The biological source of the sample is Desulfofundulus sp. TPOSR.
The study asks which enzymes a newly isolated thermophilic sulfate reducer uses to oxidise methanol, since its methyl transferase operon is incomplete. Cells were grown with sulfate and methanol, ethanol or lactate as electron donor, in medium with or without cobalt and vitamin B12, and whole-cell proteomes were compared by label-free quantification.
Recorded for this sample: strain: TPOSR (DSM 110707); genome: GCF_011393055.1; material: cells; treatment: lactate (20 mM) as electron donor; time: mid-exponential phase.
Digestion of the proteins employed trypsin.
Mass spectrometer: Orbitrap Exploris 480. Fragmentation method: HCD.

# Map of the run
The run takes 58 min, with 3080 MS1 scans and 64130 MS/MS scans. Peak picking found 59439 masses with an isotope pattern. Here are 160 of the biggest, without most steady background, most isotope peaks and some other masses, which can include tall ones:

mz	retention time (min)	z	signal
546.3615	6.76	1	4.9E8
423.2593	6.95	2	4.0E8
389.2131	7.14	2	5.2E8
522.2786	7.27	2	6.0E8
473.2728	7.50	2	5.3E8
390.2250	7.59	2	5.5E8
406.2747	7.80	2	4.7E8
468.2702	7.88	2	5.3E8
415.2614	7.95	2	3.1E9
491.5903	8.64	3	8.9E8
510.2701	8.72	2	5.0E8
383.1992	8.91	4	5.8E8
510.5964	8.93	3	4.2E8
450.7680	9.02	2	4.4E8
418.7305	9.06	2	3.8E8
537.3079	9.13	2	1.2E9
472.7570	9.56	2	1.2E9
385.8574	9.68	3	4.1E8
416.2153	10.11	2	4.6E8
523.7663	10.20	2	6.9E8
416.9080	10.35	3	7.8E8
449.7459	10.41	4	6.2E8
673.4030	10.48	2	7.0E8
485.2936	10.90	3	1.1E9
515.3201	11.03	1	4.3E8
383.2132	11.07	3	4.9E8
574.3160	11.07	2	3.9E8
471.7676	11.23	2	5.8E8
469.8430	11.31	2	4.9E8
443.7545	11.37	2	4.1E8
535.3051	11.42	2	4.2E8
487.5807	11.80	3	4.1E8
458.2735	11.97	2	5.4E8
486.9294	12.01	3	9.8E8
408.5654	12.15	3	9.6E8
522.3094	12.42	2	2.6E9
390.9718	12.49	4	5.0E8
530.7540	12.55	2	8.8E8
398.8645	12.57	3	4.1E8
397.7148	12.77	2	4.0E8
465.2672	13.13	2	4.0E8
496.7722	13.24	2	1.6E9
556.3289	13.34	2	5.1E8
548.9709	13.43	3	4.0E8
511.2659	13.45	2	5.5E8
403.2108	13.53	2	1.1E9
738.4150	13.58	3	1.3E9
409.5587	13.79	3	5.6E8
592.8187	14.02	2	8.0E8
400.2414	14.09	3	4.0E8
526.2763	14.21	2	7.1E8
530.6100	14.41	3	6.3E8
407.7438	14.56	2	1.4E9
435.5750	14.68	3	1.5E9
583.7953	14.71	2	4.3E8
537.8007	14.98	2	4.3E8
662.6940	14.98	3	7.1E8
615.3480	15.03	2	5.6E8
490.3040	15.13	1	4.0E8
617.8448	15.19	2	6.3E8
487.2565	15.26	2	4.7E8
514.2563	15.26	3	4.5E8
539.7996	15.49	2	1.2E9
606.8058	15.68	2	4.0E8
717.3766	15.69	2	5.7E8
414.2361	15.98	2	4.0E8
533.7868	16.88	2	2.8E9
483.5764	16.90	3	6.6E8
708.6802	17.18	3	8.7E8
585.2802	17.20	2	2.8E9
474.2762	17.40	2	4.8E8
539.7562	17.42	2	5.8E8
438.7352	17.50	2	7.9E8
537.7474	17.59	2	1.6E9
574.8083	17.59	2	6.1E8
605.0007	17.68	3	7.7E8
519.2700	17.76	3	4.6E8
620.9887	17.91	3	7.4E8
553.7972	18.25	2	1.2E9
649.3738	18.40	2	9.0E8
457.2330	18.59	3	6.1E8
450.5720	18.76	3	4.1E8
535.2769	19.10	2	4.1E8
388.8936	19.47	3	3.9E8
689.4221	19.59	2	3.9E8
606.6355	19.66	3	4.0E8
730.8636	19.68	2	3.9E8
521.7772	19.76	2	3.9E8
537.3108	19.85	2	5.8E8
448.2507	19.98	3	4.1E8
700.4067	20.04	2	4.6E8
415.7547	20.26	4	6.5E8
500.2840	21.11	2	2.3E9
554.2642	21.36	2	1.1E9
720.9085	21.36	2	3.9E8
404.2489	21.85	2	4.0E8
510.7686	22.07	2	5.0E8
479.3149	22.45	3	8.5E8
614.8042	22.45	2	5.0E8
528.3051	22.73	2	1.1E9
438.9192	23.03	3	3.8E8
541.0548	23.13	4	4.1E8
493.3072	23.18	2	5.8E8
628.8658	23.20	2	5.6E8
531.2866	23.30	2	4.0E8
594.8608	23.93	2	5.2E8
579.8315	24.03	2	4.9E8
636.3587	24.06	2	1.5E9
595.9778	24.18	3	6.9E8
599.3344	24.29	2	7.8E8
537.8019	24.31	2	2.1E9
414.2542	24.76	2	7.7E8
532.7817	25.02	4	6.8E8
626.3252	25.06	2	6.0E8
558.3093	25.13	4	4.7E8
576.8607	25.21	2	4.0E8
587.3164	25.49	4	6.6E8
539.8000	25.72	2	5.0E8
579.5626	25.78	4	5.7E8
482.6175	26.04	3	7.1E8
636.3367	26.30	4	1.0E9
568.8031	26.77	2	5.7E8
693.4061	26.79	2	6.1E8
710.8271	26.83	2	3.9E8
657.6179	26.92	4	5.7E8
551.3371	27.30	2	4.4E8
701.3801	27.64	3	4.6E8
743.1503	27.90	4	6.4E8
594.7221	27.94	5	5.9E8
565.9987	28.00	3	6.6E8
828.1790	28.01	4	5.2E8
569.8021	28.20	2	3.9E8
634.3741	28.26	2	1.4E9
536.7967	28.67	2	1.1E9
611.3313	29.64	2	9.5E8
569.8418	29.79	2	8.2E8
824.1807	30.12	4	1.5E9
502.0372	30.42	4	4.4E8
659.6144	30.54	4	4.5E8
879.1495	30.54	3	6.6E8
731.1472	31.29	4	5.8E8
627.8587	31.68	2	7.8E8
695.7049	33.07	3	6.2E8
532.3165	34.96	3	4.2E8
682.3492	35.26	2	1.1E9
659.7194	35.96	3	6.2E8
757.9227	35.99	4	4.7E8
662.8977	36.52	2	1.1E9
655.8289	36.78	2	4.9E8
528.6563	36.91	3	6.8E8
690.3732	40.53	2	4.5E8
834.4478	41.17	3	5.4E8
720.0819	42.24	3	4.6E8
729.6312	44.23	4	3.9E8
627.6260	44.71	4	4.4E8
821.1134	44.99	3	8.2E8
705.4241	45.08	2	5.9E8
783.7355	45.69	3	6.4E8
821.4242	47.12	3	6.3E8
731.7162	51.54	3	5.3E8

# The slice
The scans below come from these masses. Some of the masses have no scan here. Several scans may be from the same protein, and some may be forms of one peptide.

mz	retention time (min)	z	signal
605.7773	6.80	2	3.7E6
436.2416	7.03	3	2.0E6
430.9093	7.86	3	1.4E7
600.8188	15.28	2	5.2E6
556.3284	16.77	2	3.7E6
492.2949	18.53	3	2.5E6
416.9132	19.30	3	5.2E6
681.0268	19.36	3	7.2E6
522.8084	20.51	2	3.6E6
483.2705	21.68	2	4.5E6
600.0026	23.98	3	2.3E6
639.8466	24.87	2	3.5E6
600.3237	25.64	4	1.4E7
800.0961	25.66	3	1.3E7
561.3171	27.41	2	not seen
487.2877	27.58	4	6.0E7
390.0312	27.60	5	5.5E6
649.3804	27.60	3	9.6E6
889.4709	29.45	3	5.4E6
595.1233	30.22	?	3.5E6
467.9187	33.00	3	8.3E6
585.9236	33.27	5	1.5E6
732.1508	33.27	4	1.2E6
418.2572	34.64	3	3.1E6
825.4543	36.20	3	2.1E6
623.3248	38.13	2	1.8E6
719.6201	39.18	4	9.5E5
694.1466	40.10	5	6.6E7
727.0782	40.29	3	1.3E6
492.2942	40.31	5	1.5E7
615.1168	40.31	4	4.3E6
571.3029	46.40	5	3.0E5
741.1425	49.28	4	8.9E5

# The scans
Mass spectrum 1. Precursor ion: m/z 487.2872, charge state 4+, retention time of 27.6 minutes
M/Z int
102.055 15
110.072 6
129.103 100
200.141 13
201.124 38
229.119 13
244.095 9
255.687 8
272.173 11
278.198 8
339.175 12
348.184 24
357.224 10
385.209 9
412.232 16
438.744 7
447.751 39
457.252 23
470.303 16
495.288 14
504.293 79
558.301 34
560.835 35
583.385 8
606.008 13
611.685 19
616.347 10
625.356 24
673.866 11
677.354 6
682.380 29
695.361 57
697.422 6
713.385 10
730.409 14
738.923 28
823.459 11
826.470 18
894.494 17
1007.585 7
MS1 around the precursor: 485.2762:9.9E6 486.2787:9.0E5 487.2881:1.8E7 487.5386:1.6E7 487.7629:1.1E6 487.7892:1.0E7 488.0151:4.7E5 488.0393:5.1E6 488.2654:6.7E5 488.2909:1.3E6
Putative peptide: IKDILNELLAKHTGQPR
Est. probability: 0.99
Source protein: ATP-dependent Clp protease proteolytic subunit (clpP, A0A1M6IYQ1, Desulfofundulus thermosubterraneus)
Explained peaks:
* 272.173 = y2
* 457.252 = y4
* 558.301 = y5
* 695.361 = y6
* 348.184 = y6 2+
* 823.459 = y7
* 412.232 = y7 2+
* 894.494 = y8
* 447.751 = y8 2+
* 1007.585 = y9
* 504.293 = y9 2+
* 560.835 = y10 2+
* 625.356 = y11 2+
* 682.380 = y12 2+
* 738.923 = y13 2+
* 611.685 = y16 3+
* 470.303 = b4
* 583.385 = b5
* 697.422 = b6
* 826.470 = b7
* 677.354 = y6-H2O
* 339.175 = y6-H2O 2+
* 438.744 = y8-H2O 2+
* 495.288 = y9-H2O 2+
* 616.347 = y11-H2O 2+
* 673.866 = y12-NH3 2+
* 730.409 = y13-NH3 2+
* 200.141 = int AK
* 201.124 = int DI-CO
* 229.119 = int DI
* 244.095 = int NE
* 102.055 = imm. E
* 110.072 = imm. H

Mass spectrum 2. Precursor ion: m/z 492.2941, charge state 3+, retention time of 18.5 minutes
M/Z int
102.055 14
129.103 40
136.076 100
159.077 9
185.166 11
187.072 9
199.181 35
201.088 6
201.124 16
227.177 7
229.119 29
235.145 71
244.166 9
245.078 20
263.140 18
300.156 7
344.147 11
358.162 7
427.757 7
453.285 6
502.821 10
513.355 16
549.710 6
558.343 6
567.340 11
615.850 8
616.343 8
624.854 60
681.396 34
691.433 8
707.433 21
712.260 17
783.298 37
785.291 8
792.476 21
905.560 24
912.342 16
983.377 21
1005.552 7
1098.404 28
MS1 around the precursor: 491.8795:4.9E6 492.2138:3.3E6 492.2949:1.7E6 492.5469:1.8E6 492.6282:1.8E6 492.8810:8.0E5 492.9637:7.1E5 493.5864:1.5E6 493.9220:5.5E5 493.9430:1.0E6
Putative peptide: IIDEVLTYRKPK
Est. probability: 0.99
Source protein: ATP-dependent Clp protease proteolytic subunit (clpP, A0A1M6IYQ1, Desulfofundulus thermosubterraneus)
Explained peaks:
* 244.166 = y2
* 691.433 = y5
* 792.476 = y6
* 905.560 = y7
* 453.285 = y7 2+
* 502.821 = y8 2+
* 567.340 = y9 2+
* 624.854 = y10 2+
* 681.396 = y11 2+
* 227.177 = b2
* 129.103 = y1-H2O
* 615.850 = y10-H2O 2+
* 616.343 = y10-NH3 2+
* 199.181 = a2
* 201.124 = int ID-CO
* 229.119 = int ID
* 245.078 = int DE
* 344.147 = int DEV
* 358.162 = int IDE
* 102.055 = imm. E
* 136.076 = imm. Y

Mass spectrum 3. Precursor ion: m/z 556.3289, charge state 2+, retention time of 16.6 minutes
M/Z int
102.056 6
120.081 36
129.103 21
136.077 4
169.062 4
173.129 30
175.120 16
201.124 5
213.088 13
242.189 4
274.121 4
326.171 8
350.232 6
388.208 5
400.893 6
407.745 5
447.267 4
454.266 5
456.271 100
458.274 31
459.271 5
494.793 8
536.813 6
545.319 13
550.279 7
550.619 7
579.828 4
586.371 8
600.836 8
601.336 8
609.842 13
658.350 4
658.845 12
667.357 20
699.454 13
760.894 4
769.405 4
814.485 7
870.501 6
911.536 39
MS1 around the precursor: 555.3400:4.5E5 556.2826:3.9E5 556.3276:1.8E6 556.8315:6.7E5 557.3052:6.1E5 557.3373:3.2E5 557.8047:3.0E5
Putative peptide: SIPDLKPVSR
Est. probability: 0.99
Source protein: Pantothenate synthetase (panC, A0A1M6DZG7, Desulfofundulus thermosubterraneus)
Explained peaks:
* 175.120 = y1
* 458.274 = y4
* 586.371 = y5
* 699.454 = y6
* 350.232 = y6 2+
* 814.485 = y7
* 407.745 = y7 2+
* 911.536 = y8
* 456.271 = y8 2+
* 201.124 = b2
* 447.267 = y8-H2O 2+
* 173.129 = a2
* 213.088 = int PD
* 242.189 = int LK
* 326.171 = int IPD
* 454.266 = int PDLK

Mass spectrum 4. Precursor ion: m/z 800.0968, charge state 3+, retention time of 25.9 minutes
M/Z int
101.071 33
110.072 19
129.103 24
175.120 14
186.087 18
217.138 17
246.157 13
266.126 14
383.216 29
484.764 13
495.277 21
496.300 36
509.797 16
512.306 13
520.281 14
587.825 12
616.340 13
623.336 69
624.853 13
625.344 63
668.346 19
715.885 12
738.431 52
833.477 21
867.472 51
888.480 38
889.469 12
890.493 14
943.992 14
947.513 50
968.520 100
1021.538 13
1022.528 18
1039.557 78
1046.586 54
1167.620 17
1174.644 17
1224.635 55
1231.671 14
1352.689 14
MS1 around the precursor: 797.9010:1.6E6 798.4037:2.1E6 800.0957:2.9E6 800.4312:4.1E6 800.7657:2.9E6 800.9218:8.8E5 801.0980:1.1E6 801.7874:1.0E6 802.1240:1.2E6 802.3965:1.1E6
Putative peptide: IMLHQPLGGVQGQATEIEIHAR
Est. probability: 0.99
Source protein: ATP-dependent Clp protease proteolytic subunit (clpP, A0A1M6IYQ1, Desulfofundulus thermosubterraneus)
Explained peaks:
* 175.120 = y1
* 246.157 = y2
* 383.216 = y3
* 496.300 = y4
* 625.344 = y5
* 738.431 = y6
* 867.472 = y7
* 968.520 = y8
* 484.764 = y8 2+
* 1039.557 = y9
* 520.281 = y9 2+
* 1167.620 = y10
* 1224.635 = y11
* 1352.689 = y12
* 888.480 = y17 2+
* 495.277 = b4
* 623.336 = b5
* 833.477 = b7
* 890.493 = b8
* 947.513 = b9
* 1046.586 = b10
* 1174.644 = b11
* 587.825 = b11 2+
* 1231.671 = b12
* 616.340 = b12 2+
* 715.885 = b14 2+
* 1021.538 = y9-H2O
* 1022.528 = y9-NH3
* 668.346 = y12-NH3 2+
* 943.992 = y18-NH3 2+
* 217.138 = a2
* 186.087 = int QG
* 266.126 = int HQ
* 101.071 = imm. Q
* 110.072 = imm. H

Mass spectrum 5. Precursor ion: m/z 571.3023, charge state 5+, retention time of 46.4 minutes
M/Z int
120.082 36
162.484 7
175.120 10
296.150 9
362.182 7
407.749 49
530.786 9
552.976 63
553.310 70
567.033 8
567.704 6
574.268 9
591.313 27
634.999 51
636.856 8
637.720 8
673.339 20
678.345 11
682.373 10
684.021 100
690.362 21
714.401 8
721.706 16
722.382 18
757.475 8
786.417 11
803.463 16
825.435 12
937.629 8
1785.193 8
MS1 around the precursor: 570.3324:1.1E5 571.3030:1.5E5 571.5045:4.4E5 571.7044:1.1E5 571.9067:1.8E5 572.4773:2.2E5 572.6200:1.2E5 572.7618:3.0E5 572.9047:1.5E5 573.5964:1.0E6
Putative peptide: QIHPDVIFMDVRMPLMDGLEALRR
Est. probability: 0.90
Source protein: Stage 0 sporulation protein A homolog (SAMN02745219_02646, A0A1M6JLR9, Desulfofundulus thermosubterraneus)
Explained peaks:
* 175.120 = y1
* 757.475 = y6
* 407.749 = y7 2+
* 530.786 = y9 2+
* 552.976 = y14 3+
* 591.313 = y15 3+
* 634.999 = y16 3+
* 684.021 = y17 3+
* 825.435 = y21 3+
* 296.150 = b5 2+
* 690.362 = b6
* 362.182 = b3-NH3
* 574.268 = b5-NH3
* 673.339 = b6-NH3
* 786.417 = b7-NH3
* 567.704 = prec-H2O 5+
* 120.082 = imm. F
* 553.310 = y14 3+ M+1

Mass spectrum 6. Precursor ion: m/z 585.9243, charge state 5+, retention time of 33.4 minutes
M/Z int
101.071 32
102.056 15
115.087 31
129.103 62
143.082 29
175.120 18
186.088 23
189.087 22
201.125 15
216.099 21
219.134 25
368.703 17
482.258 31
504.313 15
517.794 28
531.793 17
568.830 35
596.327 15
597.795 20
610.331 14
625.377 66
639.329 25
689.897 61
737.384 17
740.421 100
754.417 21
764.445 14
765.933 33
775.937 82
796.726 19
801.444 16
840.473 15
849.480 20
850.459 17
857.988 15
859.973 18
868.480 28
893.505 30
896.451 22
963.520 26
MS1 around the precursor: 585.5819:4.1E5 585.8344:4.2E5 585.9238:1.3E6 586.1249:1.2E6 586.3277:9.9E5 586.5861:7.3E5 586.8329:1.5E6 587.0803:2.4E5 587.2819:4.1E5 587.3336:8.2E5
Putative peptide: IM(+15.99)LHQPLGGVQGQATEIEIHAREILR
Est. probability: 0.90
Source protein: ATP-dependent Clp protease proteolytic subunit (clpP, A0A1M6IYQ1, Desulfofundulus thermosubterraneus)
Explained peaks:
* 175.120 = y1
* 504.313 = y8 2+
* 568.830 = y9 2+
* 625.377 = y10 2+
* 689.897 = y11 2+
* 740.421 = y12 2+
* 775.937 = y13 2+
* 868.480 = y15 2+
* 639.329 = b5
* 849.480 = b7
* 963.520 = b9
* 482.258 = b9 2+
* 531.793 = b10 2+
* 859.973 = y15-NH3 2+
* 186.088 = int QG
* 101.071 = imm. Q
* 102.056 = imm. E

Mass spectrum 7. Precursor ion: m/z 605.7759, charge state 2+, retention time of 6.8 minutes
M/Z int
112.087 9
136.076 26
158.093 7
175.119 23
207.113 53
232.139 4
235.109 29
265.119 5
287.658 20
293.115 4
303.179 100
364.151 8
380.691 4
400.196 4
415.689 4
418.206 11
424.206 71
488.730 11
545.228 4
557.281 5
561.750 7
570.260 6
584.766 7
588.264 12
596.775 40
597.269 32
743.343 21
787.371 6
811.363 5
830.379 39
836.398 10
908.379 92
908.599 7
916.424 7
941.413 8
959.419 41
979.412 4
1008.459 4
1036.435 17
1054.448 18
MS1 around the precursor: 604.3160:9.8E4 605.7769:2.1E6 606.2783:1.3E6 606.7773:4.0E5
Putative peptide: AYESGERDAGR
Est. probability: 0.99
Source protein: Pantothenate synthetase (panC, A0A1M6DZG7, Desulfofundulus thermosubterraneus)
Explained peaks:
* 175.119 = y1
* 232.139 = y2
* 303.179 = y3
* 418.206 = y4
* 287.658 = y5 2+
* 380.691 = y7 2+
* 424.206 = y8 2+
* 488.730 = y9 2+
* 570.260 = y10 2+
* 235.109 = b2
* 364.151 = b3
* 908.379 = b8
* 979.412 = b9
* 1036.435 = b10
* 158.093 = y1-NH3
* 400.196 = y4-H2O
* 557.281 = y5-NH3
* 743.343 = y7-NH3
* 830.379 = y8-NH3
* 415.689 = y8-NH3 2+
* 959.419 = y9-NH3
* 561.750 = y10-NH3 2+
* 207.113 = a2
* 596.775 = prec-H2O 2+
* 597.269 = prec-NH3 2+
* 265.119 = int YE-CO
* 293.115 = int YE
* 112.087 = imm. R-NH3
* 136.076 = imm. Y

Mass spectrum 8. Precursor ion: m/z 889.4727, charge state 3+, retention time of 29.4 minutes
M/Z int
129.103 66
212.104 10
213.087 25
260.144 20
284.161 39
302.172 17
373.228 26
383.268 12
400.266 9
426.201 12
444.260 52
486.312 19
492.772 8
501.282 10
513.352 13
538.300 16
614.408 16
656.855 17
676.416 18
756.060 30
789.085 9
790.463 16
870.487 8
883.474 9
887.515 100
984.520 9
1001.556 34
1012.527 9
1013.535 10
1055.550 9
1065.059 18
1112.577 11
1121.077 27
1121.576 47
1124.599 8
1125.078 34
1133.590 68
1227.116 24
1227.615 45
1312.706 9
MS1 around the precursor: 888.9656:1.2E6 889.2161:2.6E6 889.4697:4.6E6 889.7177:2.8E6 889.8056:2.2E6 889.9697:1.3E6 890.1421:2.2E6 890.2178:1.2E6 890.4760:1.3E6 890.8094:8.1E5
Putative peptide: STLVPIVVEQTNRGERAYDIYSR
Est. probability: 0.60
Source protein: ATP-dependent Clp protease proteolytic subunit (clpP, A0A1M6IYQ1, Desulfofundulus thermosubterraneus), if the peptide is right
Explained peaks:
* 538.300 = y4
* 1133.590 = y19 2+
* 789.085 = y20 3+
* 302.172 = b3
* 1065.059 = b19 2+
* 1124.599 = y19-H2O 2+
* 1125.078 = y19-NH3 2+
* 284.161 = b3-H2O
* 1112.577 = b20-H2O 2+
* 883.474 = prec-H2O 3+

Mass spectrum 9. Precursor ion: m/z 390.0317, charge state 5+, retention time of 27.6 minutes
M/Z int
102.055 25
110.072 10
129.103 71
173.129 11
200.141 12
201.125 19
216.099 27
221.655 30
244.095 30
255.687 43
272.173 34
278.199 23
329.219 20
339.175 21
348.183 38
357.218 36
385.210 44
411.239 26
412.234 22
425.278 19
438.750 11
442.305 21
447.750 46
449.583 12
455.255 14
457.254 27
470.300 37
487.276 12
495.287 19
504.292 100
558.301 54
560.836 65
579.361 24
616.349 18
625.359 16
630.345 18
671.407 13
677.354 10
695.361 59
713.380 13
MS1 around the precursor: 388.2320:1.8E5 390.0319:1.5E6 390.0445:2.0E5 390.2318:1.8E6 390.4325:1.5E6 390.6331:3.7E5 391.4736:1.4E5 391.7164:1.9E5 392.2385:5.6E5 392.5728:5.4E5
The same neutral mass as scan 1, at another charge and at about the same time. Recurring here: that scan's y5, y6, y6 2+, y7 2+, y8 2+, y9 2+, y10 2+ and y11 2+.
Putative peptide: IKDILNELLAKHTGQPR
Est. probability: 0.99
Source protein: ATP-dependent Clp protease proteolytic subunit (clpP, A0A1M6IYQ1, Desulfofundulus thermosubterraneus)
Explained peaks:
* 272.173 = y2
* 457.254 = y4
* 558.301 = y5
* 695.361 = y6
* 348.183 = y6 2+
* 412.234 = y7 2+
* 447.750 = y8 2+
* 504.292 = y9 2+
* 560.836 = y10 2+
* 625.359 = y11 2+
* 455.255 = y12 3+
* 357.218 = b3
* 470.300 = b4
* 677.354 = y6-H2O
* 339.175 = y6-H2O 2+
* 438.750 = y8-H2O 2+
* 495.287 = y9-H2O 2+
* 616.349 = y11-H2O 2+
* 329.219 = a3
* 442.305 = a4
* 200.141 = int AK
* 216.099 = int NE-CO
* 244.095 = int NE
* 102.055 = imm. E
* 110.072 = imm. H

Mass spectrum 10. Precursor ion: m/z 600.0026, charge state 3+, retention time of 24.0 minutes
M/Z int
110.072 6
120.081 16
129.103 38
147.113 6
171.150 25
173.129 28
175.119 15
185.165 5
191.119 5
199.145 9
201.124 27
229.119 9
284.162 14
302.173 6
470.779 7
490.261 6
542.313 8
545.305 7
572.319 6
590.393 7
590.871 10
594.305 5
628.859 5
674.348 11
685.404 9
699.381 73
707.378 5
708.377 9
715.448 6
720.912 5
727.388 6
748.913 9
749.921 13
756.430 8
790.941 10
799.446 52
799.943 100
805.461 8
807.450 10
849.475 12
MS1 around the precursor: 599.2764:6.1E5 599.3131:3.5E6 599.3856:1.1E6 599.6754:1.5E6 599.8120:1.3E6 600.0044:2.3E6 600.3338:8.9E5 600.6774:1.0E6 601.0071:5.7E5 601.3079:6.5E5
Putative peptide: STLVPIVVEQTNRGER
Est. probability: 0.90
Source protein: ATP-dependent Clp protease proteolytic subunit (clpP, A0A1M6IYQ1, Desulfofundulus thermosubterraneus)
Explained peaks:
* 175.119 = y1
* 594.305 = y10 2+
* 699.381 = y12 2+
* 748.913 = y13 2+
* 805.461 = y14 2+
* 302.173 = b3
* 284.162 = b3-H2O

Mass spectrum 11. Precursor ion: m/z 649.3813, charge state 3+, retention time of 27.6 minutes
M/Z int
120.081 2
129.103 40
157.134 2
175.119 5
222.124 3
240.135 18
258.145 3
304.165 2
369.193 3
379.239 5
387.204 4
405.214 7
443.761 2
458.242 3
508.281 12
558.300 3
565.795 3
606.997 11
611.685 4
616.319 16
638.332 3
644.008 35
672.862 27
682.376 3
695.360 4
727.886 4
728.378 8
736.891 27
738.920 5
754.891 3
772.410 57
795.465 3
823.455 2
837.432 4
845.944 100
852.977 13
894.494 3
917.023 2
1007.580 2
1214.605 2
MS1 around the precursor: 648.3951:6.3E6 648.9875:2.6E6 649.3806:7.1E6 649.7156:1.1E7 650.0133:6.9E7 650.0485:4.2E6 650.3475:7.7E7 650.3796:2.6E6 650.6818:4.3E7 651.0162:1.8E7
The same neutral mass as scan 1, at another charge and at about the same time. Shared peaks include that scan's y5, y6, y7, y8, y9, y12 2+, y13 2+ and y16 3+.
Putative peptide: IKDILNELLAKHTGQPR
Est. probability: 0.90
Source protein: ATP-dependent Clp protease proteolytic subunit (clpP, A0A1M6IYQ1, Desulfofundulus thermosubterraneus)
Explained peaks:
* 175.119 = y1
* 558.300 = y5
* 695.360 = y6
* 823.455 = y7
* 894.494 = y8
* 1007.580 = y9
* 682.376 = y12 2+
* 738.920 = y13 2+
* 795.465 = y14 2+
* 852.977 = y15 2+
* 917.023 = y16 2+
* 611.685 = y16 3+

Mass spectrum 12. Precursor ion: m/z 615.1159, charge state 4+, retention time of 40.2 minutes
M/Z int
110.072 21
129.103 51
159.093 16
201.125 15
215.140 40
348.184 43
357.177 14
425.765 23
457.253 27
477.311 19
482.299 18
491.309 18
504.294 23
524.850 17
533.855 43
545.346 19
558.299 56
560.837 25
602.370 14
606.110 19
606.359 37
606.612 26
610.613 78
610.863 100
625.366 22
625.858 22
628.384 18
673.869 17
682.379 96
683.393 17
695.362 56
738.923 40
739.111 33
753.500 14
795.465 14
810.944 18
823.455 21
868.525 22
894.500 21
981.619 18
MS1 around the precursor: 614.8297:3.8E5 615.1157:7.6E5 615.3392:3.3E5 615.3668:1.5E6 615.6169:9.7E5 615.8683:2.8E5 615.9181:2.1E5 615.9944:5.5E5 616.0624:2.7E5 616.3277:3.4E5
Compared with scan 9, this peptide measures about 511.31 Da heavier. The peaks in common include that scan's y4, y5, y6, y6 2+, y9 2+, y10 2+ and y11 2+. Moved by the same mass: scan 9's b3 to 868.525 (b7 here), b4 to 981.619 (b8 here).
Putative peptide: EILRIKDILNELLAKHTGQPR
Est. probability: 0.99
Source protein: ATP-dependent Clp protease proteolytic subunit (clpP, A0A1M6IYQ1, Desulfofundulus thermosubterraneus)
Explained peaks:
* 457.253 = y4
* 558.299 = y5
* 695.362 = y6
* 348.184 = y6 2+
* 823.455 = y7
* 894.500 = y8
* 504.294 = y9 2+
* 560.837 = y10 2+
* 625.366 = y11 2+
* 682.379 = y12 2+
* 738.923 = y13 2+
* 795.465 = y14 2+
* 739.111 = y19 3+
* 753.500 = b6
* 868.525 = b7
* 981.619 = b8
* 491.309 = b8 2+
* 673.869 = y12-NH3 2+
* 425.765 = b7-H2O 2+
* 482.299 = b8-H2O 2+
* 215.140 = a2
* 610.613 = prec-H2O 4+
* 610.863 = prec-NH3 4+
* 357.177 = int LNE
* 110.072 = imm. H

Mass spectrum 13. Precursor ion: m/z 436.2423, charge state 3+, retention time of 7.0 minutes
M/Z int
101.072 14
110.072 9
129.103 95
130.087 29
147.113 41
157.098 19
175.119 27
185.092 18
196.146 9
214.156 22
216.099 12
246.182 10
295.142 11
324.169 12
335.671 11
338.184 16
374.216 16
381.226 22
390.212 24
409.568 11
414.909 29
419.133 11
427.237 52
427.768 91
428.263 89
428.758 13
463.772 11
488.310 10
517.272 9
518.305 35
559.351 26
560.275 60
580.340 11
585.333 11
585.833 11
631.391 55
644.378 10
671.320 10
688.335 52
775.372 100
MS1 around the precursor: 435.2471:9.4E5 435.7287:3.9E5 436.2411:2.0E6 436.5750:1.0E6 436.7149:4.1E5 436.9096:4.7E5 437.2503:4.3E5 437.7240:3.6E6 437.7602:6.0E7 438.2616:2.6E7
Putative peptide: M(+15.99)SKEQKAELVK
Est. probability: 0.90
Source protein: Tautomerase (SAMN02745219_03118, A0A1M6LE45, Desulfofundulus thermosubterraneus)
Explained peaks:
* 147.113 = y1
* 246.182 = y2
* 488.310 = y4
* 559.351 = y5
* 580.340 = y10 2+
* 129.103 = y1-H2O
* 130.087 = y1-NH3
* 463.772 = y8-H2O 2+
* 414.909 = prec-CH4SO 3+
* 101.072 = imm. Q

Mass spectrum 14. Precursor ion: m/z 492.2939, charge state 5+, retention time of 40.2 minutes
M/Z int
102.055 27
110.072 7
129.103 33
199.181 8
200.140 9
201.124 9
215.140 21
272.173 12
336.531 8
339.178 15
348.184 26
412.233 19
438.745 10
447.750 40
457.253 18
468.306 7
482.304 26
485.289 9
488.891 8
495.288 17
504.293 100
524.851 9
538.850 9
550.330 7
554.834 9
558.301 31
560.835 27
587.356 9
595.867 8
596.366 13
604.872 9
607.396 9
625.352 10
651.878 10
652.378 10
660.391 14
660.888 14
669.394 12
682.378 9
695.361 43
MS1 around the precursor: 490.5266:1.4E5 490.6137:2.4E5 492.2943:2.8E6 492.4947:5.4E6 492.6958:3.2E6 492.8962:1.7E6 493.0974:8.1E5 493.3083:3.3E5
The same neutral mass as scan 12, in a different charge state and at about the same time. Shared peaks include that scan's y4, y5, y6, y6 2+, y9 2+, y10 2+, y11 2+ and y12 2+.
Putative peptide: EILRIKDILNELLAKHTGQPR
Est. probability: 0.99
Source protein: ATP-dependent Clp protease proteolytic subunit (clpP, A0A1M6IYQ1, Desulfofundulus thermosubterraneus)
Explained peaks:
* 272.173 = y2
* 457.253 = y4
* 558.301 = y5
* 695.361 = y6
* 348.184 = y6 2+
* 412.233 = y7 2+
* 447.750 = y8 2+
* 504.293 = y9 2+
* 336.531 = y9 3+
* 560.835 = y10 2+
* 625.352 = y11 2+
* 682.378 = y12 2+
* 604.872 = b10 2+
* 669.394 = b11 2+
* 339.178 = y6-H2O 2+
* 438.745 = y8-H2O 2+
* 607.396 = b5-H2O
* 482.304 = b8-H2O 2+
* 538.850 = b9-H2O 2+
* 595.867 = b10-H2O 2+
* 596.366 = b10-NH3 2+
* 660.391 = b11-H2O 2+
* 660.888 = b11-NH3 2+
* 102.055 = a1
* 215.140 = a2
* 488.891 = prec-NH3 5+
* 200.140 = int AK
* 110.072 = imm. H

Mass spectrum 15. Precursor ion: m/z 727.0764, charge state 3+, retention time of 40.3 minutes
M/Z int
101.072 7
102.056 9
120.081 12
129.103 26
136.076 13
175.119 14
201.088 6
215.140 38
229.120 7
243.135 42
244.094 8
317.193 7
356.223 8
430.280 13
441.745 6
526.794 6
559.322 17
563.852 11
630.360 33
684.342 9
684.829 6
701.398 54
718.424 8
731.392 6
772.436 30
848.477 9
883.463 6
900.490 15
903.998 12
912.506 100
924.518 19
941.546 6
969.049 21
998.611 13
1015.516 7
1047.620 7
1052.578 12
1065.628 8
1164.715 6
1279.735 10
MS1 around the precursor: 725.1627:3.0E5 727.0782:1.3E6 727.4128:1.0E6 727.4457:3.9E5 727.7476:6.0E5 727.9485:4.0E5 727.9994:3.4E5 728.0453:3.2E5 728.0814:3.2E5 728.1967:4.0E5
Putative peptide: EIIPLRLTEVDQAAAELAAR
Est. probability: 0.99
Source protein: N-methylhydantoinase A/oxoprolinase/acetone carboxylase, beta subunit (SAMN02745219_00450, A0A1M6BMS4, Desulfofundulus thermosubterraneus)
Explained peaks:
* 175.119 = y1
* 317.193 = y3
* 430.280 = y4
* 559.322 = y5
* 630.360 = y6
* 701.398 = y7
* 772.436 = y8
* 900.490 = y9
* 1015.516 = y10
* 912.506 = y17 2+
* 969.049 = y18 2+
* 243.135 = b2
* 356.223 = b3
* 1065.628 = b9
* 1164.715 = b10
* 1279.735 = b11
* 883.463 = y9-NH3
* 441.745 = y9-H2O 2+
* 903.998 = y17-NH3 2+
* 1047.620 = b9-H2O
* 731.392 = b13-NH3 2+
* 102.056 = a1
* 215.140 = a2
* 201.088 = int AE
* 229.120 = int EV
* 244.094 = int DQ
* 101.072 = imm. Q

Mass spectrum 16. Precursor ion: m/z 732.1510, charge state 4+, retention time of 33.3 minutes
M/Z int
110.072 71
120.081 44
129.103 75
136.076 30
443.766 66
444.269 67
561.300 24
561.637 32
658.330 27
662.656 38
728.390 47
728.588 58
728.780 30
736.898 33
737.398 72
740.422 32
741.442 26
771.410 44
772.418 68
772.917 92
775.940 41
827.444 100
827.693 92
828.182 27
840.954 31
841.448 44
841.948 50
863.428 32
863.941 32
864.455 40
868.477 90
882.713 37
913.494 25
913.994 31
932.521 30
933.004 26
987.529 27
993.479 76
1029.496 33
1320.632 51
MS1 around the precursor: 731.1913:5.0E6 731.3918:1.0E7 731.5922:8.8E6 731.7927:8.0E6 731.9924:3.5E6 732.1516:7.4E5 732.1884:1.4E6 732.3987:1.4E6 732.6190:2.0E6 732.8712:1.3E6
The same neutral mass as scan 6, at another charge and at about the same time. Shared peaks include that scan's y12 2+, y13 2+ and y15 2+.
Putative peptide: IM(+15.99)LHQPLGGVQGQATEIEIHAREILR
Est. probability: 0.60
Source protein: ATP-dependent Clp protease proteolytic subunit (clpP, A0A1M6IYQ1, Desulfofundulus thermosubterraneus), if the peptide is right
Explained peaks:
* 740.422 = y12 2+
* 775.940 = y13 2+
* 868.477 = y15 2+
* 932.521 = y16 2+
* 110.072 = imm. H

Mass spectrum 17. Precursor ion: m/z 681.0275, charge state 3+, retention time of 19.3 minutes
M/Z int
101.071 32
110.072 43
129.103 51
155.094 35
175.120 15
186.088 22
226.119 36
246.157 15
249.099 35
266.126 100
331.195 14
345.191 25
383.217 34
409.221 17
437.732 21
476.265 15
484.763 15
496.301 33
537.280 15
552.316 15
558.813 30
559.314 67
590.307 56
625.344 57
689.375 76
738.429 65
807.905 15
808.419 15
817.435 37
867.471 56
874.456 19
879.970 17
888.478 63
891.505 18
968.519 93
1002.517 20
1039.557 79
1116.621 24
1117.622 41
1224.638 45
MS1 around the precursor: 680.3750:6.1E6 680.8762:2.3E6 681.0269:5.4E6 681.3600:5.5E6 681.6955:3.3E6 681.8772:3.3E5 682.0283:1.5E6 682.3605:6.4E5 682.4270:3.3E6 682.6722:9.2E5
Against scan 4, this peptide measures about 357.21 Da lighter. Shared peaks include that scan's y5, y6, y7, y8, y8 2+, y9, y11 and y17 2+. Shifted by that mass: that scan's b5 to 266.126 (b2 here), b7 to 476.265 (b4 here), b9 to 590.307 (b6 here), b10 to 689.375 (b7 here), b11 to 817.435 (b8 here).
Putative peptide: HQPLGGVQGQATEIEIHAR
Est. probability: 0.99
Source protein: ATP-dependent Clp protease proteolytic subunit (clpP, A0A1M6IYQ1, Desulfofundulus thermosubterraneus)
Explained peaks:
* 175.120 = y1
* 246.157 = y2
* 383.217 = y3
* 496.301 = y4
* 625.344 = y5
* 738.429 = y6
* 867.471 = y7
* 968.519 = y8
* 484.763 = y8 2+
* 1039.557 = y9
* 1224.638 = y11
* 888.478 = y17 2+
* 266.126 = b2
* 476.265 = b4
* 590.307 = b6
* 689.375 = b7
* 345.191 = b7 2+
* 817.435 = b8
* 409.221 = b8 2+
* 874.456 = b9
* 437.732 = b9 2+
* 1002.517 = b10
* 537.280 = b11 2+
* 879.970 = y17-NH3 2+
* 249.099 = b2-NH3
* 186.088 = int QG
* 226.119 = int QP
* 552.316 = int PLGGVQ
* 101.071 = imm. Q
* 110.072 = imm. H

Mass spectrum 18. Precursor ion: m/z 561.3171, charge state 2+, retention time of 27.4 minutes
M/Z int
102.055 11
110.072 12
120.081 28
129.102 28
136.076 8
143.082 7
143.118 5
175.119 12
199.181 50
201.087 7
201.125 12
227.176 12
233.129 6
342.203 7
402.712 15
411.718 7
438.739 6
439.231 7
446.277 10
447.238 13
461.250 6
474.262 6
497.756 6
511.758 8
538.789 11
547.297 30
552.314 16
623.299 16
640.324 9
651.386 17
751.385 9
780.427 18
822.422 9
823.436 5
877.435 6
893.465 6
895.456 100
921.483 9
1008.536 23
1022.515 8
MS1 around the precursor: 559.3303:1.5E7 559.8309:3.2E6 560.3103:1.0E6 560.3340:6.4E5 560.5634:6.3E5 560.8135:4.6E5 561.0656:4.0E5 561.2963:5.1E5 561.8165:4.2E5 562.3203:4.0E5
Relative to scan 2, this peptide measures about 353.24 Da lighter. Shared peaks include scan 2's b2. Shifted by that mass: scan 2's y6 to 439.231 (y3 here), y7 to 552.314 (y4 here).
Putative peptide: IIDEVLTYR
Est. probability: 0.99
Source protein: ATP-dependent Clp protease proteolytic subunit (clpP, A0A1M6IYQ1, Desulfofundulus thermosubterraneus)
Explained peaks:
* 175.119 = y1
* 439.231 = y3
* 552.314 = y4
* 651.386 = y5
* 780.427 = y6
* 895.456 = y7
* 1008.536 = y8
* 227.176 = b2
* 342.203 = b3
* 877.435 = y7-H2O
* 199.181 = a2
* 102.055 = imm. E
* 136.076 = imm. Y

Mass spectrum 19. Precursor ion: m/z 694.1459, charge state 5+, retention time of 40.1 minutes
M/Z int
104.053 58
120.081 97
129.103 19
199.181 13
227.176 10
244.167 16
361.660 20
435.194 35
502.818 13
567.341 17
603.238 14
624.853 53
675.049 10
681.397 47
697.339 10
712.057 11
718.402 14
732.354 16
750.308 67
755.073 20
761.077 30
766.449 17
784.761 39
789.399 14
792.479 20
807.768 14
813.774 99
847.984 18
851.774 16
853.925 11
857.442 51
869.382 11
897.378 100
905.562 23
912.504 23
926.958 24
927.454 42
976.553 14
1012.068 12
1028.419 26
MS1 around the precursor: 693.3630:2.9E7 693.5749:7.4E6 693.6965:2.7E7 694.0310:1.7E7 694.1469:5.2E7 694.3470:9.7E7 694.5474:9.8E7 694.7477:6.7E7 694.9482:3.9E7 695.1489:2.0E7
Against scan 2, the neutral mass is about 1991.83 Da heavier. Recurring here: scan 2's y2, y6, y7, y8 2+, y9 2+, y10 2+ and y11 2+.
Putative peptide: DTDRDFFMSAEEAKEYGIIDEVLTYRKPK
Est. probability: 0.99
Source protein: ATP-dependent Clp protease proteolytic subunit (clpP, A0A1M6IYQ1, Desulfofundulus thermosubterraneus)
Explained peaks:
* 244.167 = y2
* 792.479 = y6
* 905.562 = y7
* 502.818 = y8 2+
* 567.341 = y9 2+
* 624.853 = y10 2+
* 681.397 = y11 2+
* 766.449 = y13 2+
* 847.984 = y14 2+
* 912.504 = y15 2+
* 976.553 = y16 2+
* 1012.068 = y17 2+
* 675.049 = y17 3+
* 761.077 = y19 3+
* 784.761 = y20 3+
* 813.774 = y21 3+
* 857.442 = y22 3+
* 603.238 = b5
* 750.308 = b6
* 897.378 = b7
* 1028.419 = b8
* 129.103 = y1-H2O
* 869.382 = a7
* 199.181 = int II-CO
* 227.176 = int II
* 104.053 = imm. M
* 120.081 = imm. F

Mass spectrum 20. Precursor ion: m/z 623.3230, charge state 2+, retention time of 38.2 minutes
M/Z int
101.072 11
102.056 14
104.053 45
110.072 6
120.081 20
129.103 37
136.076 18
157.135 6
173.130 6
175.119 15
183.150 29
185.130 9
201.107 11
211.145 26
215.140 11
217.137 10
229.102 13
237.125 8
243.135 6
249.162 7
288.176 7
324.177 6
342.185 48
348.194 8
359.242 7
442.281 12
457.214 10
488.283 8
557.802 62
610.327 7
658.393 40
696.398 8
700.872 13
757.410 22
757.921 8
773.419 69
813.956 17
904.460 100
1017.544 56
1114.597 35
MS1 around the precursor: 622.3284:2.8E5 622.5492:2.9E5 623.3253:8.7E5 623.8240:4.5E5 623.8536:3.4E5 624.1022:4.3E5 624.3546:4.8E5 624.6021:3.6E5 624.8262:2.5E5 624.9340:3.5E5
Putative peptide: MPLMDGLEALR
Est. probability: 0.99
Source protein: Stage 0 sporulation protein A homolog (SAMN02745219_02646, A0A1M6JLR9, Desulfofundulus thermosubterraneus)
Explained peaks:
* 175.119 = y1
* 359.242 = y3
* 488.283 = y4
* 658.393 = y6
* 773.419 = y7
* 904.460 = y8
* 1017.544 = y9
* 1114.597 = y10
* 557.802 = y10 2+
* 229.102 = b2
* 342.185 = b3
* 324.177 = b3-H2O
* 201.107 = a2
* 157.135 = int AL-CO
* 183.150 = int PL-CO
* 185.130 = int AL
* 211.145 = int PL
* 215.140 = int LE-CO
* 243.135 = int LE
* 457.214 = int PLMD
* 102.056 = imm. E
* 104.053 = imm. M

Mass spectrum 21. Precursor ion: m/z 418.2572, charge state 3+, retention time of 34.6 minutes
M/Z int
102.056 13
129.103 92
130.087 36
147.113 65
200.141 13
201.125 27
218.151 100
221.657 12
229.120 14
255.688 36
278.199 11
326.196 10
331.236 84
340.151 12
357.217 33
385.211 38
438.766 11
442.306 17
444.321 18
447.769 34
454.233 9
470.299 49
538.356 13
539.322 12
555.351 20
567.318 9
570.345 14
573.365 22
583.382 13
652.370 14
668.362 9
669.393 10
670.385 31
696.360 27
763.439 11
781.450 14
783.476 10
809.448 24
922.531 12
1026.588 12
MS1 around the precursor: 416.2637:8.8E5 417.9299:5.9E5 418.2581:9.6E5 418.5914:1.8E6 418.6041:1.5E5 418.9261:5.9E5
Putative peptide: IKDILN(-17.03)ELLAK
Est. probability: 0.90
Source protein: ATP-dependent Clp protease proteolytic subunit (clpP, A0A1M6IYQ1, Desulfofundulus thermosubterraneus)
Explained peaks:
* 147.113 = y1
* 218.151 = y2
* 331.236 = y3
* 444.321 = y4
* 573.365 = y5
* 670.385 = y6
* 783.476 = y7
* 570.345 = y10 2+
* 357.217 = b3
* 470.299 = b4
* 583.382 = b5
* 809.448 = b7
* 922.531 = b8
* 129.103 = y1-H2O
* 130.087 = y1-NH3
* 200.141 = y2-H2O
* 201.125 = y2-NH3
* 555.351 = y5-H2O
* 652.370 = y6-H2O
* 442.306 = a4
* 781.450 = a7
* 229.120 = int DI
* 340.151 = int LN(-17.03)E
* 102.056 = imm. E

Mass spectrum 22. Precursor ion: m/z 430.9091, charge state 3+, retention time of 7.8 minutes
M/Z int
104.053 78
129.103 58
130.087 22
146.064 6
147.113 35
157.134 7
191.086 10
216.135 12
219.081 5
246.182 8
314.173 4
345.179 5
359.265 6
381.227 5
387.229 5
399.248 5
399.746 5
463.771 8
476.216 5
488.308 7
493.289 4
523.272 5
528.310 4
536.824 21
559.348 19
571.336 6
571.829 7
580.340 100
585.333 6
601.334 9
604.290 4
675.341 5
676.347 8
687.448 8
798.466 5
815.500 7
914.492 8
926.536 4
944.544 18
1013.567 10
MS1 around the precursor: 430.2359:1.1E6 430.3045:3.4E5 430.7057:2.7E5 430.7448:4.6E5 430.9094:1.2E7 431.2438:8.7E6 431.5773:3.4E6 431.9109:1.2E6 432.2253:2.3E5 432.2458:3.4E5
Relative to scan 13, the neutral mass is about 16.00 Da lighter. Shared peaks include scan 13's y1, y2, y4, y5 and y10 2+.
Putative peptide: MSKEQKAELVK
Est. probability: 0.99
Source protein: Tautomerase (SAMN02745219_03118, A0A1M6LE45, Desulfofundulus thermosubterraneus)
Explained peaks:
* 147.113 = y1
* 246.182 = y2
* 359.265 = y3
* 488.308 = y4
* 559.348 = y5
* 687.448 = y6
* 815.500 = y7
* 944.544 = y8
* 536.824 = y9 2+
* 580.340 = y10 2+
* 387.229 = y10 3+
* 219.081 = b2
* 476.216 = b4
* 523.272 = b9 2+
* 129.103 = y1-H2O
* 130.087 = y1-NH3
* 798.466 = y7-NH3
* 399.248 = y7-H2O 2+
* 399.746 = y7-NH3 2+
* 926.536 = y8-H2O
* 463.771 = y8-H2O 2+
* 528.310 = y9-NH3 2+
* 571.336 = y10-H2O 2+
* 571.829 = y10-NH3 2+
* 191.086 = a2
* 216.135 = int SK
* 314.173 = int AEL
* 345.179 = int SKE
* 104.053 = imm. M

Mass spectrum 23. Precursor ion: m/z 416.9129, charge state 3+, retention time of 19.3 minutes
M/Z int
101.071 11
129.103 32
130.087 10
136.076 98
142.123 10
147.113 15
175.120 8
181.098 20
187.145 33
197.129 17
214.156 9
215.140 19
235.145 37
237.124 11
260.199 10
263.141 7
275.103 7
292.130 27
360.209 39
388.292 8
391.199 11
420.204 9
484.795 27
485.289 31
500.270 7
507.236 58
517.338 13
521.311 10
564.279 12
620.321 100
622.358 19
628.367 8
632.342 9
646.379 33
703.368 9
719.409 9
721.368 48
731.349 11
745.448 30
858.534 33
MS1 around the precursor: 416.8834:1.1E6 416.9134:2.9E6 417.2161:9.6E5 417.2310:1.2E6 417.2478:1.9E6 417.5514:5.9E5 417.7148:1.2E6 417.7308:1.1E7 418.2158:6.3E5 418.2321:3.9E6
Putative peptide: not identified

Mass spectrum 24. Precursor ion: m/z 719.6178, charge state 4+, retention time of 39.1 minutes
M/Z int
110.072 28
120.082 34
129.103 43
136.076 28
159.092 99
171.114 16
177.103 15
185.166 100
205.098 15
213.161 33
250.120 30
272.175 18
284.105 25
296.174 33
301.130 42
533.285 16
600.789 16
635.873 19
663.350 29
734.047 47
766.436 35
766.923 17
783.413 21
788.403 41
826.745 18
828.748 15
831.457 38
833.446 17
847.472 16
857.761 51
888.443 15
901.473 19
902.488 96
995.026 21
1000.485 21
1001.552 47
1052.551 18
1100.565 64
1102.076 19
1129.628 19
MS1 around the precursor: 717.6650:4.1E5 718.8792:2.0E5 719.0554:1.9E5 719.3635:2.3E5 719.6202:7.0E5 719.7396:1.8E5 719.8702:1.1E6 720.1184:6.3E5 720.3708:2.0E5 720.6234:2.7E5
Putative peptide: VLWNYPDWHVELGHQVAGQLNFPR
Est. probability: 0.99
Source protein: N-methylhydantoinase A/oxoprolinase/acetone carboxylase, beta subunit (SAMN02745219_00450, A0A1M6BMS4, Desulfofundulus thermosubterraneus)
Explained peaks:
* 272.175 = y2
* 533.285 = y4
* 831.457 = y7
* 902.488 = y8
* 1001.552 = y9
* 1129.628 = y10
* 783.413 = y14 2+
* 901.473 = y16 2+
* 663.350 = y17 3+
* 1100.565 = y19 2+
* 734.047 = y19 3+
* 788.403 = y20 3+
* 213.161 = b2
* 888.443 = b7
* 185.166 = a2
* 171.114 = int LG
* 301.130 = int WN
* 110.072 = imm. H
* 120.082 = imm. F
* 136.076 = imm. Y
* 159.092 = imm. W

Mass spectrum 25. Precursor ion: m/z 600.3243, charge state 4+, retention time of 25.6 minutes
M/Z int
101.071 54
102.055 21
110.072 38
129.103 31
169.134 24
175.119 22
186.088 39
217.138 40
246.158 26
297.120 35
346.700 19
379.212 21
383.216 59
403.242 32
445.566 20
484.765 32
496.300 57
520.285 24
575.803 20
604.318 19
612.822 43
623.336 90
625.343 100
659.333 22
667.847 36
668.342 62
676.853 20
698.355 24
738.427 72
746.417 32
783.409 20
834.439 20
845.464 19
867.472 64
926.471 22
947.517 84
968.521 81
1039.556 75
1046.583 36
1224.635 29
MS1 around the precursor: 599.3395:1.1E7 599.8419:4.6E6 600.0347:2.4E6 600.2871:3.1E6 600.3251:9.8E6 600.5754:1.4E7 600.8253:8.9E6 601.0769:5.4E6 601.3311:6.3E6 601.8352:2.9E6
Same neutral mass as scan 4, at another charge and at about the same time. The peaks in common include scan 4's y5, y6, y7, y8, y8 2+, y9, y9 2+ and y11.
Putative peptide: IMLHQPLGGVQGQATEIEIHAR
Est. probability: 0.99
Source protein: ATP-dependent Clp protease proteolytic subunit (clpP, A0A1M6IYQ1, Desulfofundulus thermosubterraneus)
Explained peaks:
* 175.119 = y1
* 246.158 = y2
* 383.216 = y3
* 496.300 = y4
* 625.343 = y5
* 738.427 = y6
* 867.472 = y7
* 968.521 = y8
* 484.765 = y8 2+
* 1039.556 = y9
* 520.285 = y9 2+
* 1224.635 = y11
* 612.822 = y11 2+
* 676.853 = y12 2+
* 783.409 = y15 2+
* 623.336 = b5
* 947.517 = b9
* 1046.583 = b10
* 575.803 = y10-NH3 2+
* 667.847 = y12-H2O 2+
* 668.342 = y12-NH3 2+
* 217.138 = a2
* 186.088 = int QG
* 379.212 = int LHQ
* 101.071 = imm. Q
* 102.055 = imm. E
* 110.072 = imm. H

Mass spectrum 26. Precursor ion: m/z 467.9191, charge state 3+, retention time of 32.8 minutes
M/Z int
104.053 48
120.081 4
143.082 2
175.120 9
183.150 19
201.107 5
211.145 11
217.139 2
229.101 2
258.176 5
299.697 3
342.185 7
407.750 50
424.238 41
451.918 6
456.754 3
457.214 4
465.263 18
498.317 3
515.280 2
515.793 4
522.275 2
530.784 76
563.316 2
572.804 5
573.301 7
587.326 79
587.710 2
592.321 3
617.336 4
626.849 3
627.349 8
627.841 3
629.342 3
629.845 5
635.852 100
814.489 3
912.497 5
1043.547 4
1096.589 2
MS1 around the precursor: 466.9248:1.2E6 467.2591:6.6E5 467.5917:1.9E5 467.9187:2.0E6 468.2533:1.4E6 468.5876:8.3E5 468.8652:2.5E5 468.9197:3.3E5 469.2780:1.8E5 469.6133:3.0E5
Against scan 20, the neutral mass is about 156.10 Da heavier. The peaks in common include that scan's b2, b3 and y1. Shifted by that mass, divided by the ion's charge: scan 20's y6 to 814.489 (y7 here), y10 2+ to 635.852 (y11 2+ here).
Putative peptide: MPLMDGLEALRR
Est. probability: 0.99
Source protein: Stage 0 sporulation protein A homolog (SAMN02745219_02646, A0A1M6JLR9, Desulfofundulus thermosubterraneus)
Explained peaks:
* 175.120 = y1
* 258.176 = y4 2+
* 814.489 = y7
* 407.750 = y7 2+
* 465.263 = y8 2+
* 530.784 = y9 2+
* 587.326 = y10 2+
* 635.852 = y11 2+
* 424.238 = y11 3+
* 229.101 = b2
* 342.185 = b3
* 498.317 = y4-NH3
* 912.497 = y8-NH3
* 456.754 = y8-NH3 2+
* 522.275 = y9-NH3 2+
* 626.849 = y11-H2O 2+
* 201.107 = a2
* 183.150 = int PL-CO
* 211.145 = int PL
* 457.214 = int PLMD
* 104.053 = imm. M

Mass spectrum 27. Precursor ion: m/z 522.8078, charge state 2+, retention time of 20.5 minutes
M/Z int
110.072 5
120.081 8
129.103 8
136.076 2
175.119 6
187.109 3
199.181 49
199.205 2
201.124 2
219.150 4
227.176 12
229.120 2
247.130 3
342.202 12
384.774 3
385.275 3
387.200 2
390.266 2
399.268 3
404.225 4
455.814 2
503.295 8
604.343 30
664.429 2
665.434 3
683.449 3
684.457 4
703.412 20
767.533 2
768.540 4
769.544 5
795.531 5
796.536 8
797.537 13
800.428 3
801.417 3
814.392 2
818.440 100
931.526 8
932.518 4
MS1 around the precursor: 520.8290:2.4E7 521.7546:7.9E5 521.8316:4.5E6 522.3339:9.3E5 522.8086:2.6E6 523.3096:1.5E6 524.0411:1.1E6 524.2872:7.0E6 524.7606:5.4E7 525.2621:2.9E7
Putative peptide: LIDVTVQTR
Est. probability: 0.99
Source protein: N-methylhydantoinase A/oxoprolinase/acetone carboxylase, beta subunit (SAMN02745219_00450, A0A1M6BMS4, Desulfofundulus thermosubterraneus)
Explained peaks:
* 175.119 = y1
* 404.225 = y3
* 503.295 = y4
* 604.343 = y5
* 703.412 = y6
* 818.440 = y7
* 931.526 = y8
* 227.176 = b2
* 342.202 = b3
* 387.200 = y3-NH3
* 800.428 = y7-H2O
* 801.417 = y7-NH3
* 199.181 = a2
* 201.124 = int VT
* 229.120 = int ID

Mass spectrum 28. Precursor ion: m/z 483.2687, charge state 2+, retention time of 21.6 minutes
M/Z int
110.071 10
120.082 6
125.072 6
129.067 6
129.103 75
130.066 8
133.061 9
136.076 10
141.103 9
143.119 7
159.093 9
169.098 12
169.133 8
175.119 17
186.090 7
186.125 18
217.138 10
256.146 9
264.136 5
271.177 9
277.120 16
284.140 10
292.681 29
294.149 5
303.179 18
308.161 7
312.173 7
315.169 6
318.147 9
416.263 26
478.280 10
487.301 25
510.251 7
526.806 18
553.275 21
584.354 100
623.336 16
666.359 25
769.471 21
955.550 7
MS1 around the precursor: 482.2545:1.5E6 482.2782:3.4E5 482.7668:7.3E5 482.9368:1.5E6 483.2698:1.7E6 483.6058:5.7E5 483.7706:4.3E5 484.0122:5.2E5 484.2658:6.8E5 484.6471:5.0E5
Putative peptide: IMLHQPLGG
Est. probability: 0.35
Source protein: ATP-dependent Clp protease proteolytic subunit (clpP, A0A1M6IYQ1, Desulfofundulus thermosubterraneus), if the peptide is right
Explained peaks:
* 133.061 = y2
* 623.336 = b5
* 312.173 = b5 2+
* 217.138 = a2
* 110.071 = imm. H

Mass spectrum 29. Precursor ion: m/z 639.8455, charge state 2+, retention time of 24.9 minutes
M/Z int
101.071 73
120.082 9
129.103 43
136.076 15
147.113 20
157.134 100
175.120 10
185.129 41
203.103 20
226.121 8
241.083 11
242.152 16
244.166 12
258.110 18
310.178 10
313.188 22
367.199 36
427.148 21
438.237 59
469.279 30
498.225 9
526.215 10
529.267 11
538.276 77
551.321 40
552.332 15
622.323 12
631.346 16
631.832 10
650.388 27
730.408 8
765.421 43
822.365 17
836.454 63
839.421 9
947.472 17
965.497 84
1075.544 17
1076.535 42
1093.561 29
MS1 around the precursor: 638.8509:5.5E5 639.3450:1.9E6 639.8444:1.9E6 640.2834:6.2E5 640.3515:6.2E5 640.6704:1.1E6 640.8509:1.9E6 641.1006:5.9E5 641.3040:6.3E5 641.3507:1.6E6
Putative peptide: not identified

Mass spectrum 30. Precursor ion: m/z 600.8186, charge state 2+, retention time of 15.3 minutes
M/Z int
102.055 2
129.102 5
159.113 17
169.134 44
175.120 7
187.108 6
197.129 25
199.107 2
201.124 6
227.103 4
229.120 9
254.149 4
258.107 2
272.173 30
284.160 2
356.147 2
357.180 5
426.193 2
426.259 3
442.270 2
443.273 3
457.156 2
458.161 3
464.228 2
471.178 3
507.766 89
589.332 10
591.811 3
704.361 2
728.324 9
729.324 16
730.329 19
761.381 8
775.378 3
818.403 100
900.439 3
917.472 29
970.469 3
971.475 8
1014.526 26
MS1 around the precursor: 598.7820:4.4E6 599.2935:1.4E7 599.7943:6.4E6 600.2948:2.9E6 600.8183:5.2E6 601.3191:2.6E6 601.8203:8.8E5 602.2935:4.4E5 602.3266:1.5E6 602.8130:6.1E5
Putative peptide: SVPVGGDSVVER
Est. probability: 0.99
Source protein: N-methylhydantoinase A/oxoprolinase/acetone carboxylase, beta subunit (SAMN02745219_00450, A0A1M6BMS4, Desulfofundulus thermosubterraneus)
Explained peaks:
* 175.120 = y1
* 589.332 = y5
* 704.361 = y6
* 761.381 = y7
* 818.403 = y8
* 917.472 = y9
* 1014.526 = y10
* 507.766 = y10 2+
* 187.108 = b2
* 284.160 = b3
* 900.439 = y9-NH3
* 159.113 = a2
* 591.811 = prec-H2O 2+
* 169.134 = int VP-CO
* 197.129 = int VP
* 201.124 = int VE-CO
* 229.120 = int VE
* 254.149 = int PVG
* 102.055 = imm. E

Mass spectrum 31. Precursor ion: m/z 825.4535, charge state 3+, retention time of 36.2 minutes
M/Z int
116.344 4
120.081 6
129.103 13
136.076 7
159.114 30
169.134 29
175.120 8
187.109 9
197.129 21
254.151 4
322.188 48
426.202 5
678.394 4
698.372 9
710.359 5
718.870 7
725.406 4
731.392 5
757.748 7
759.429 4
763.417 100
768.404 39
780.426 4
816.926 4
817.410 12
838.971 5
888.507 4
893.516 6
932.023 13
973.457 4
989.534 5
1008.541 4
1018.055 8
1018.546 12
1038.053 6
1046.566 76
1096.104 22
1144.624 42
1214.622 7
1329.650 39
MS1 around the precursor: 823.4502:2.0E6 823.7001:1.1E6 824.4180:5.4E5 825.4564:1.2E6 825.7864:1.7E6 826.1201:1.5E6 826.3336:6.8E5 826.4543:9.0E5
Relative to scan 30, the neutral mass is about 1273.72 Da heavier. Shared peaks include that scan's b2 and y1. Shifted by that mass, divided by the ion's charge: that scan's y10 2+ to 1144.624 (y21 2+ here).
Putative peptide: SVPVGGDSVVERVGKDIIIYSER
Est. probability: 0.99
Source protein: N-methylhydantoinase A/oxoprolinase/acetone carboxylase, beta subunit (SAMN02745219_00450, A0A1M6BMS4, Desulfofundulus thermosubterraneus)
Explained peaks:
* 175.120 = y1
* 780.426 = y6
* 893.516 = y7
* 1008.541 = y8
* 838.971 = y14 2+
* 888.507 = y15 2+
* 932.023 = y16 2+
* 989.534 = y17 2+
* 1018.055 = y18 2+
* 1046.566 = y19 2+
* 1096.104 = y20 2+
* 1144.624 = y21 2+
* 763.417 = y21 3+
* 187.109 = b2
* 1038.053 = y19-NH3 2+
* 159.114 = a2
* 254.151 = int PVG
* 426.202 = int PVGGD
* 136.076 = imm. Y

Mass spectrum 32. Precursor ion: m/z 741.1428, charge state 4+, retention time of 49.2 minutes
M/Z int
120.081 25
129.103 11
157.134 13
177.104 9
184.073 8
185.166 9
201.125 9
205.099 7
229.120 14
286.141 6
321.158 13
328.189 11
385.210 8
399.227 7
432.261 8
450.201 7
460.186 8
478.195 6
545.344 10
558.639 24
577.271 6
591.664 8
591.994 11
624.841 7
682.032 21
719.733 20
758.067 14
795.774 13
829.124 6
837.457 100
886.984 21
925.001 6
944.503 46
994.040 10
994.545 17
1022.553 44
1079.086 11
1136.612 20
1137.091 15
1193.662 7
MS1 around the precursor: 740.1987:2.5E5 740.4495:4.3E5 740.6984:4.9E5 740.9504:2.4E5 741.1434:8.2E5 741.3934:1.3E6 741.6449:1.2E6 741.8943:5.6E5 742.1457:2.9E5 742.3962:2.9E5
Putative peptide: GSGFEVIDLGVDVPAEKFVEALRETGAR
Est. probability: 0.90
Source protein: Methylmalonyl-CoA mutase C-terminal domain-containing protein (SAMN02745219_03409, A0A1M6MDT3, Desulfofundulus thermosubterraneus)
Explained peaks:
* 624.841 = y11 2+
* 837.457 = y15 2+
* 558.639 = y15 3+
* 886.984 = y16 2+
* 591.664 = y16 3+
* 944.503 = y17 2+
* 994.040 = y18 2+
* 1022.553 = y19 2+
* 682.032 = y19 3+
* 1079.086 = y20 2+
* 719.733 = y20 3+
* 1136.612 = y21 2+
* 758.067 = y21 3+
* 795.774 = y22 3+
* 478.195 = b5
* 577.271 = b6
* 1137.091 = b22 2+
* 184.073 = b3-H2O
* 460.186 = b5-H2O
* 450.201 = a5
* 177.104 = int GF-CO
* 201.125 = int EV-CO
* 205.099 = int GF
* 229.120 = int EV
* 286.141 = int DLG
* 328.189 = int VID
* 385.210 = int DLGV
* 399.227 = int IDLG
* 120.081 = imm. F
* 591.994 = y16 3+ M+1
* 994.545 = y18 2+ M+1

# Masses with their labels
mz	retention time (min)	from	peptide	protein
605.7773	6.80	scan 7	AYESGERDAGR	panC
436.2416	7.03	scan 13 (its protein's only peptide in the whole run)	M(+15.99)SKEQKAELVK	Tautomerase (A0A1M6LE45) (rests on one peptide)
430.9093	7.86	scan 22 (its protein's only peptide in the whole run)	MSKEQKAELVK	Tautomerase (A0A1M6LE45) (rests on one peptide)
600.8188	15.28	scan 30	SVPVGGDSVVER	N-methylhydantoinase A/oxoprolinase/acetone carboxylase, beta subunit (A0A1M6BMS4)
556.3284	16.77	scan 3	SIPDLKPVSR	panC
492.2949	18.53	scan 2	IIDEVLTYRKPK	clpP
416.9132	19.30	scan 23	unknown	-
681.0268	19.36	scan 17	HQPLGGVQGQATEIEIHAR	clpP
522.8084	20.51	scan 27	LIDVTVQTR	N-methylhydantoinase A/oxoprolinase/acetone carboxylase, beta subunit (A0A1M6BMS4)
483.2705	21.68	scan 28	IMLHQPLGG (only a guess)	clpP, if the peptide is right
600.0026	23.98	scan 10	STLVPIVVEQTNRGER	clpP
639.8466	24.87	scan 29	unknown	-
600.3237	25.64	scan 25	IMLHQPLGGVQGQATEIEIHAR	clpP
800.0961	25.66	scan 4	IMLHQPLGGVQGQATEIEIHAR	clpP
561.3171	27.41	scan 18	IIDEVLTYR	clpP
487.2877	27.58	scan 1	IKDILNELLAKHTGQPR	clpP
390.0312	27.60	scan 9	IKDILNELLAKHTGQPR	clpP
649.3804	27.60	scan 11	IKDILNELLAKHTGQPR	clpP
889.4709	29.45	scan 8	STLVPIVVEQTNRGERAYDIYSR (uncertain)	clpP, if the peptide is right
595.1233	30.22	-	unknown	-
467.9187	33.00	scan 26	MPLMDGLEALRR	Stage 0 sporulation protein A homolog (A0A1M6JLR9)
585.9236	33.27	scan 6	IM(+15.99)LHQPLGGVQGQATEIEIHAREILR	clpP
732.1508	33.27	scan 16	IM(+15.99)LHQPLGGVQGQATEIEIHAREILR (uncertain)	clpP, if the peptide is right
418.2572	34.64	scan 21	IKDILN(-17.03)ELLAK	clpP
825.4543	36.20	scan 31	SVPVGGDSVVERVGKDIIIYSER	N-methylhydantoinase A/oxoprolinase/acetone carboxylase, beta subunit (A0A1M6BMS4)
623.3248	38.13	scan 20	MPLMDGLEALR	Stage 0 sporulation protein A homolog (A0A1M6JLR9)
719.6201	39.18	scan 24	VLWNYPDWHVELGHQVAGQLNFPR	N-methylhydantoinase A/oxoprolinase/acetone carboxylase, beta subunit (A0A1M6BMS4)
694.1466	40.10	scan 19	DTDRDFFMSAEEAKEYGIIDEVLTYRKPK	clpP
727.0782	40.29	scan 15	EIIPLRLTEVDQAAAELAAR	N-methylhydantoinase A/oxoprolinase/acetone carboxylase, beta subunit (A0A1M6BMS4)
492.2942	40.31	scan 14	EILRIKDILNELLAKHTGQPR	clpP
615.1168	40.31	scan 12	EILRIKDILNELLAKHTGQPR	clpP
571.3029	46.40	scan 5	QIHPDVIFMDVRMPLMDGLEALRR	Stage 0 sporulation protein A homolog (A0A1M6JLR9)
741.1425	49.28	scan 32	GSGFEVIDLGVDVPAEKFVEALRETGAR	Methylmalonyl-CoA mutase C-terminal domain-containing protein (A0A1M6MDT3)

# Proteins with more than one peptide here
- Scans 1, 2, 4, 6, 9, 10, 11, 12, 14, 17, 18, 19, 21 and 25: 10 peptides of ATP-dependent Clp protease proteolytic subunit (clpP, A0A1M6IYQ1, Desulfofundulus thermosubterraneus). These scans cover residues 2-17, 121-163 and 169-197 of its 197 residues. Scans 8, 16 and 28 may belong here too.
- Scans 3 and 7: 2 peptides of Pantothenate synthetase (panC, A0A1M6DZG7, Desulfofundulus thermosubterraneus). These scans cover residues 212-222 and 246-255 of its 286 residues.
- Scans 5, 20 and 26: 3 peptides of Stage 0 sporulation protein A homolog (SAMN02745219_02646, A0A1M6JLR9, Desulfofundulus thermosubterraneus). These scans cover residues 47-70 of its 136 residues.
- Scans 15, 24, 27, 30 and 31: 5 peptides of N-methylhydantoinase A/oxoprolinase/acetone carboxylase, beta subunit (SAMN02745219_00450, A0A1M6BMS4, Desulfofundulus thermosubterraneus). These scans cover residues 110-129, 155-178, 300-322 and 538-546 of its 560 residues.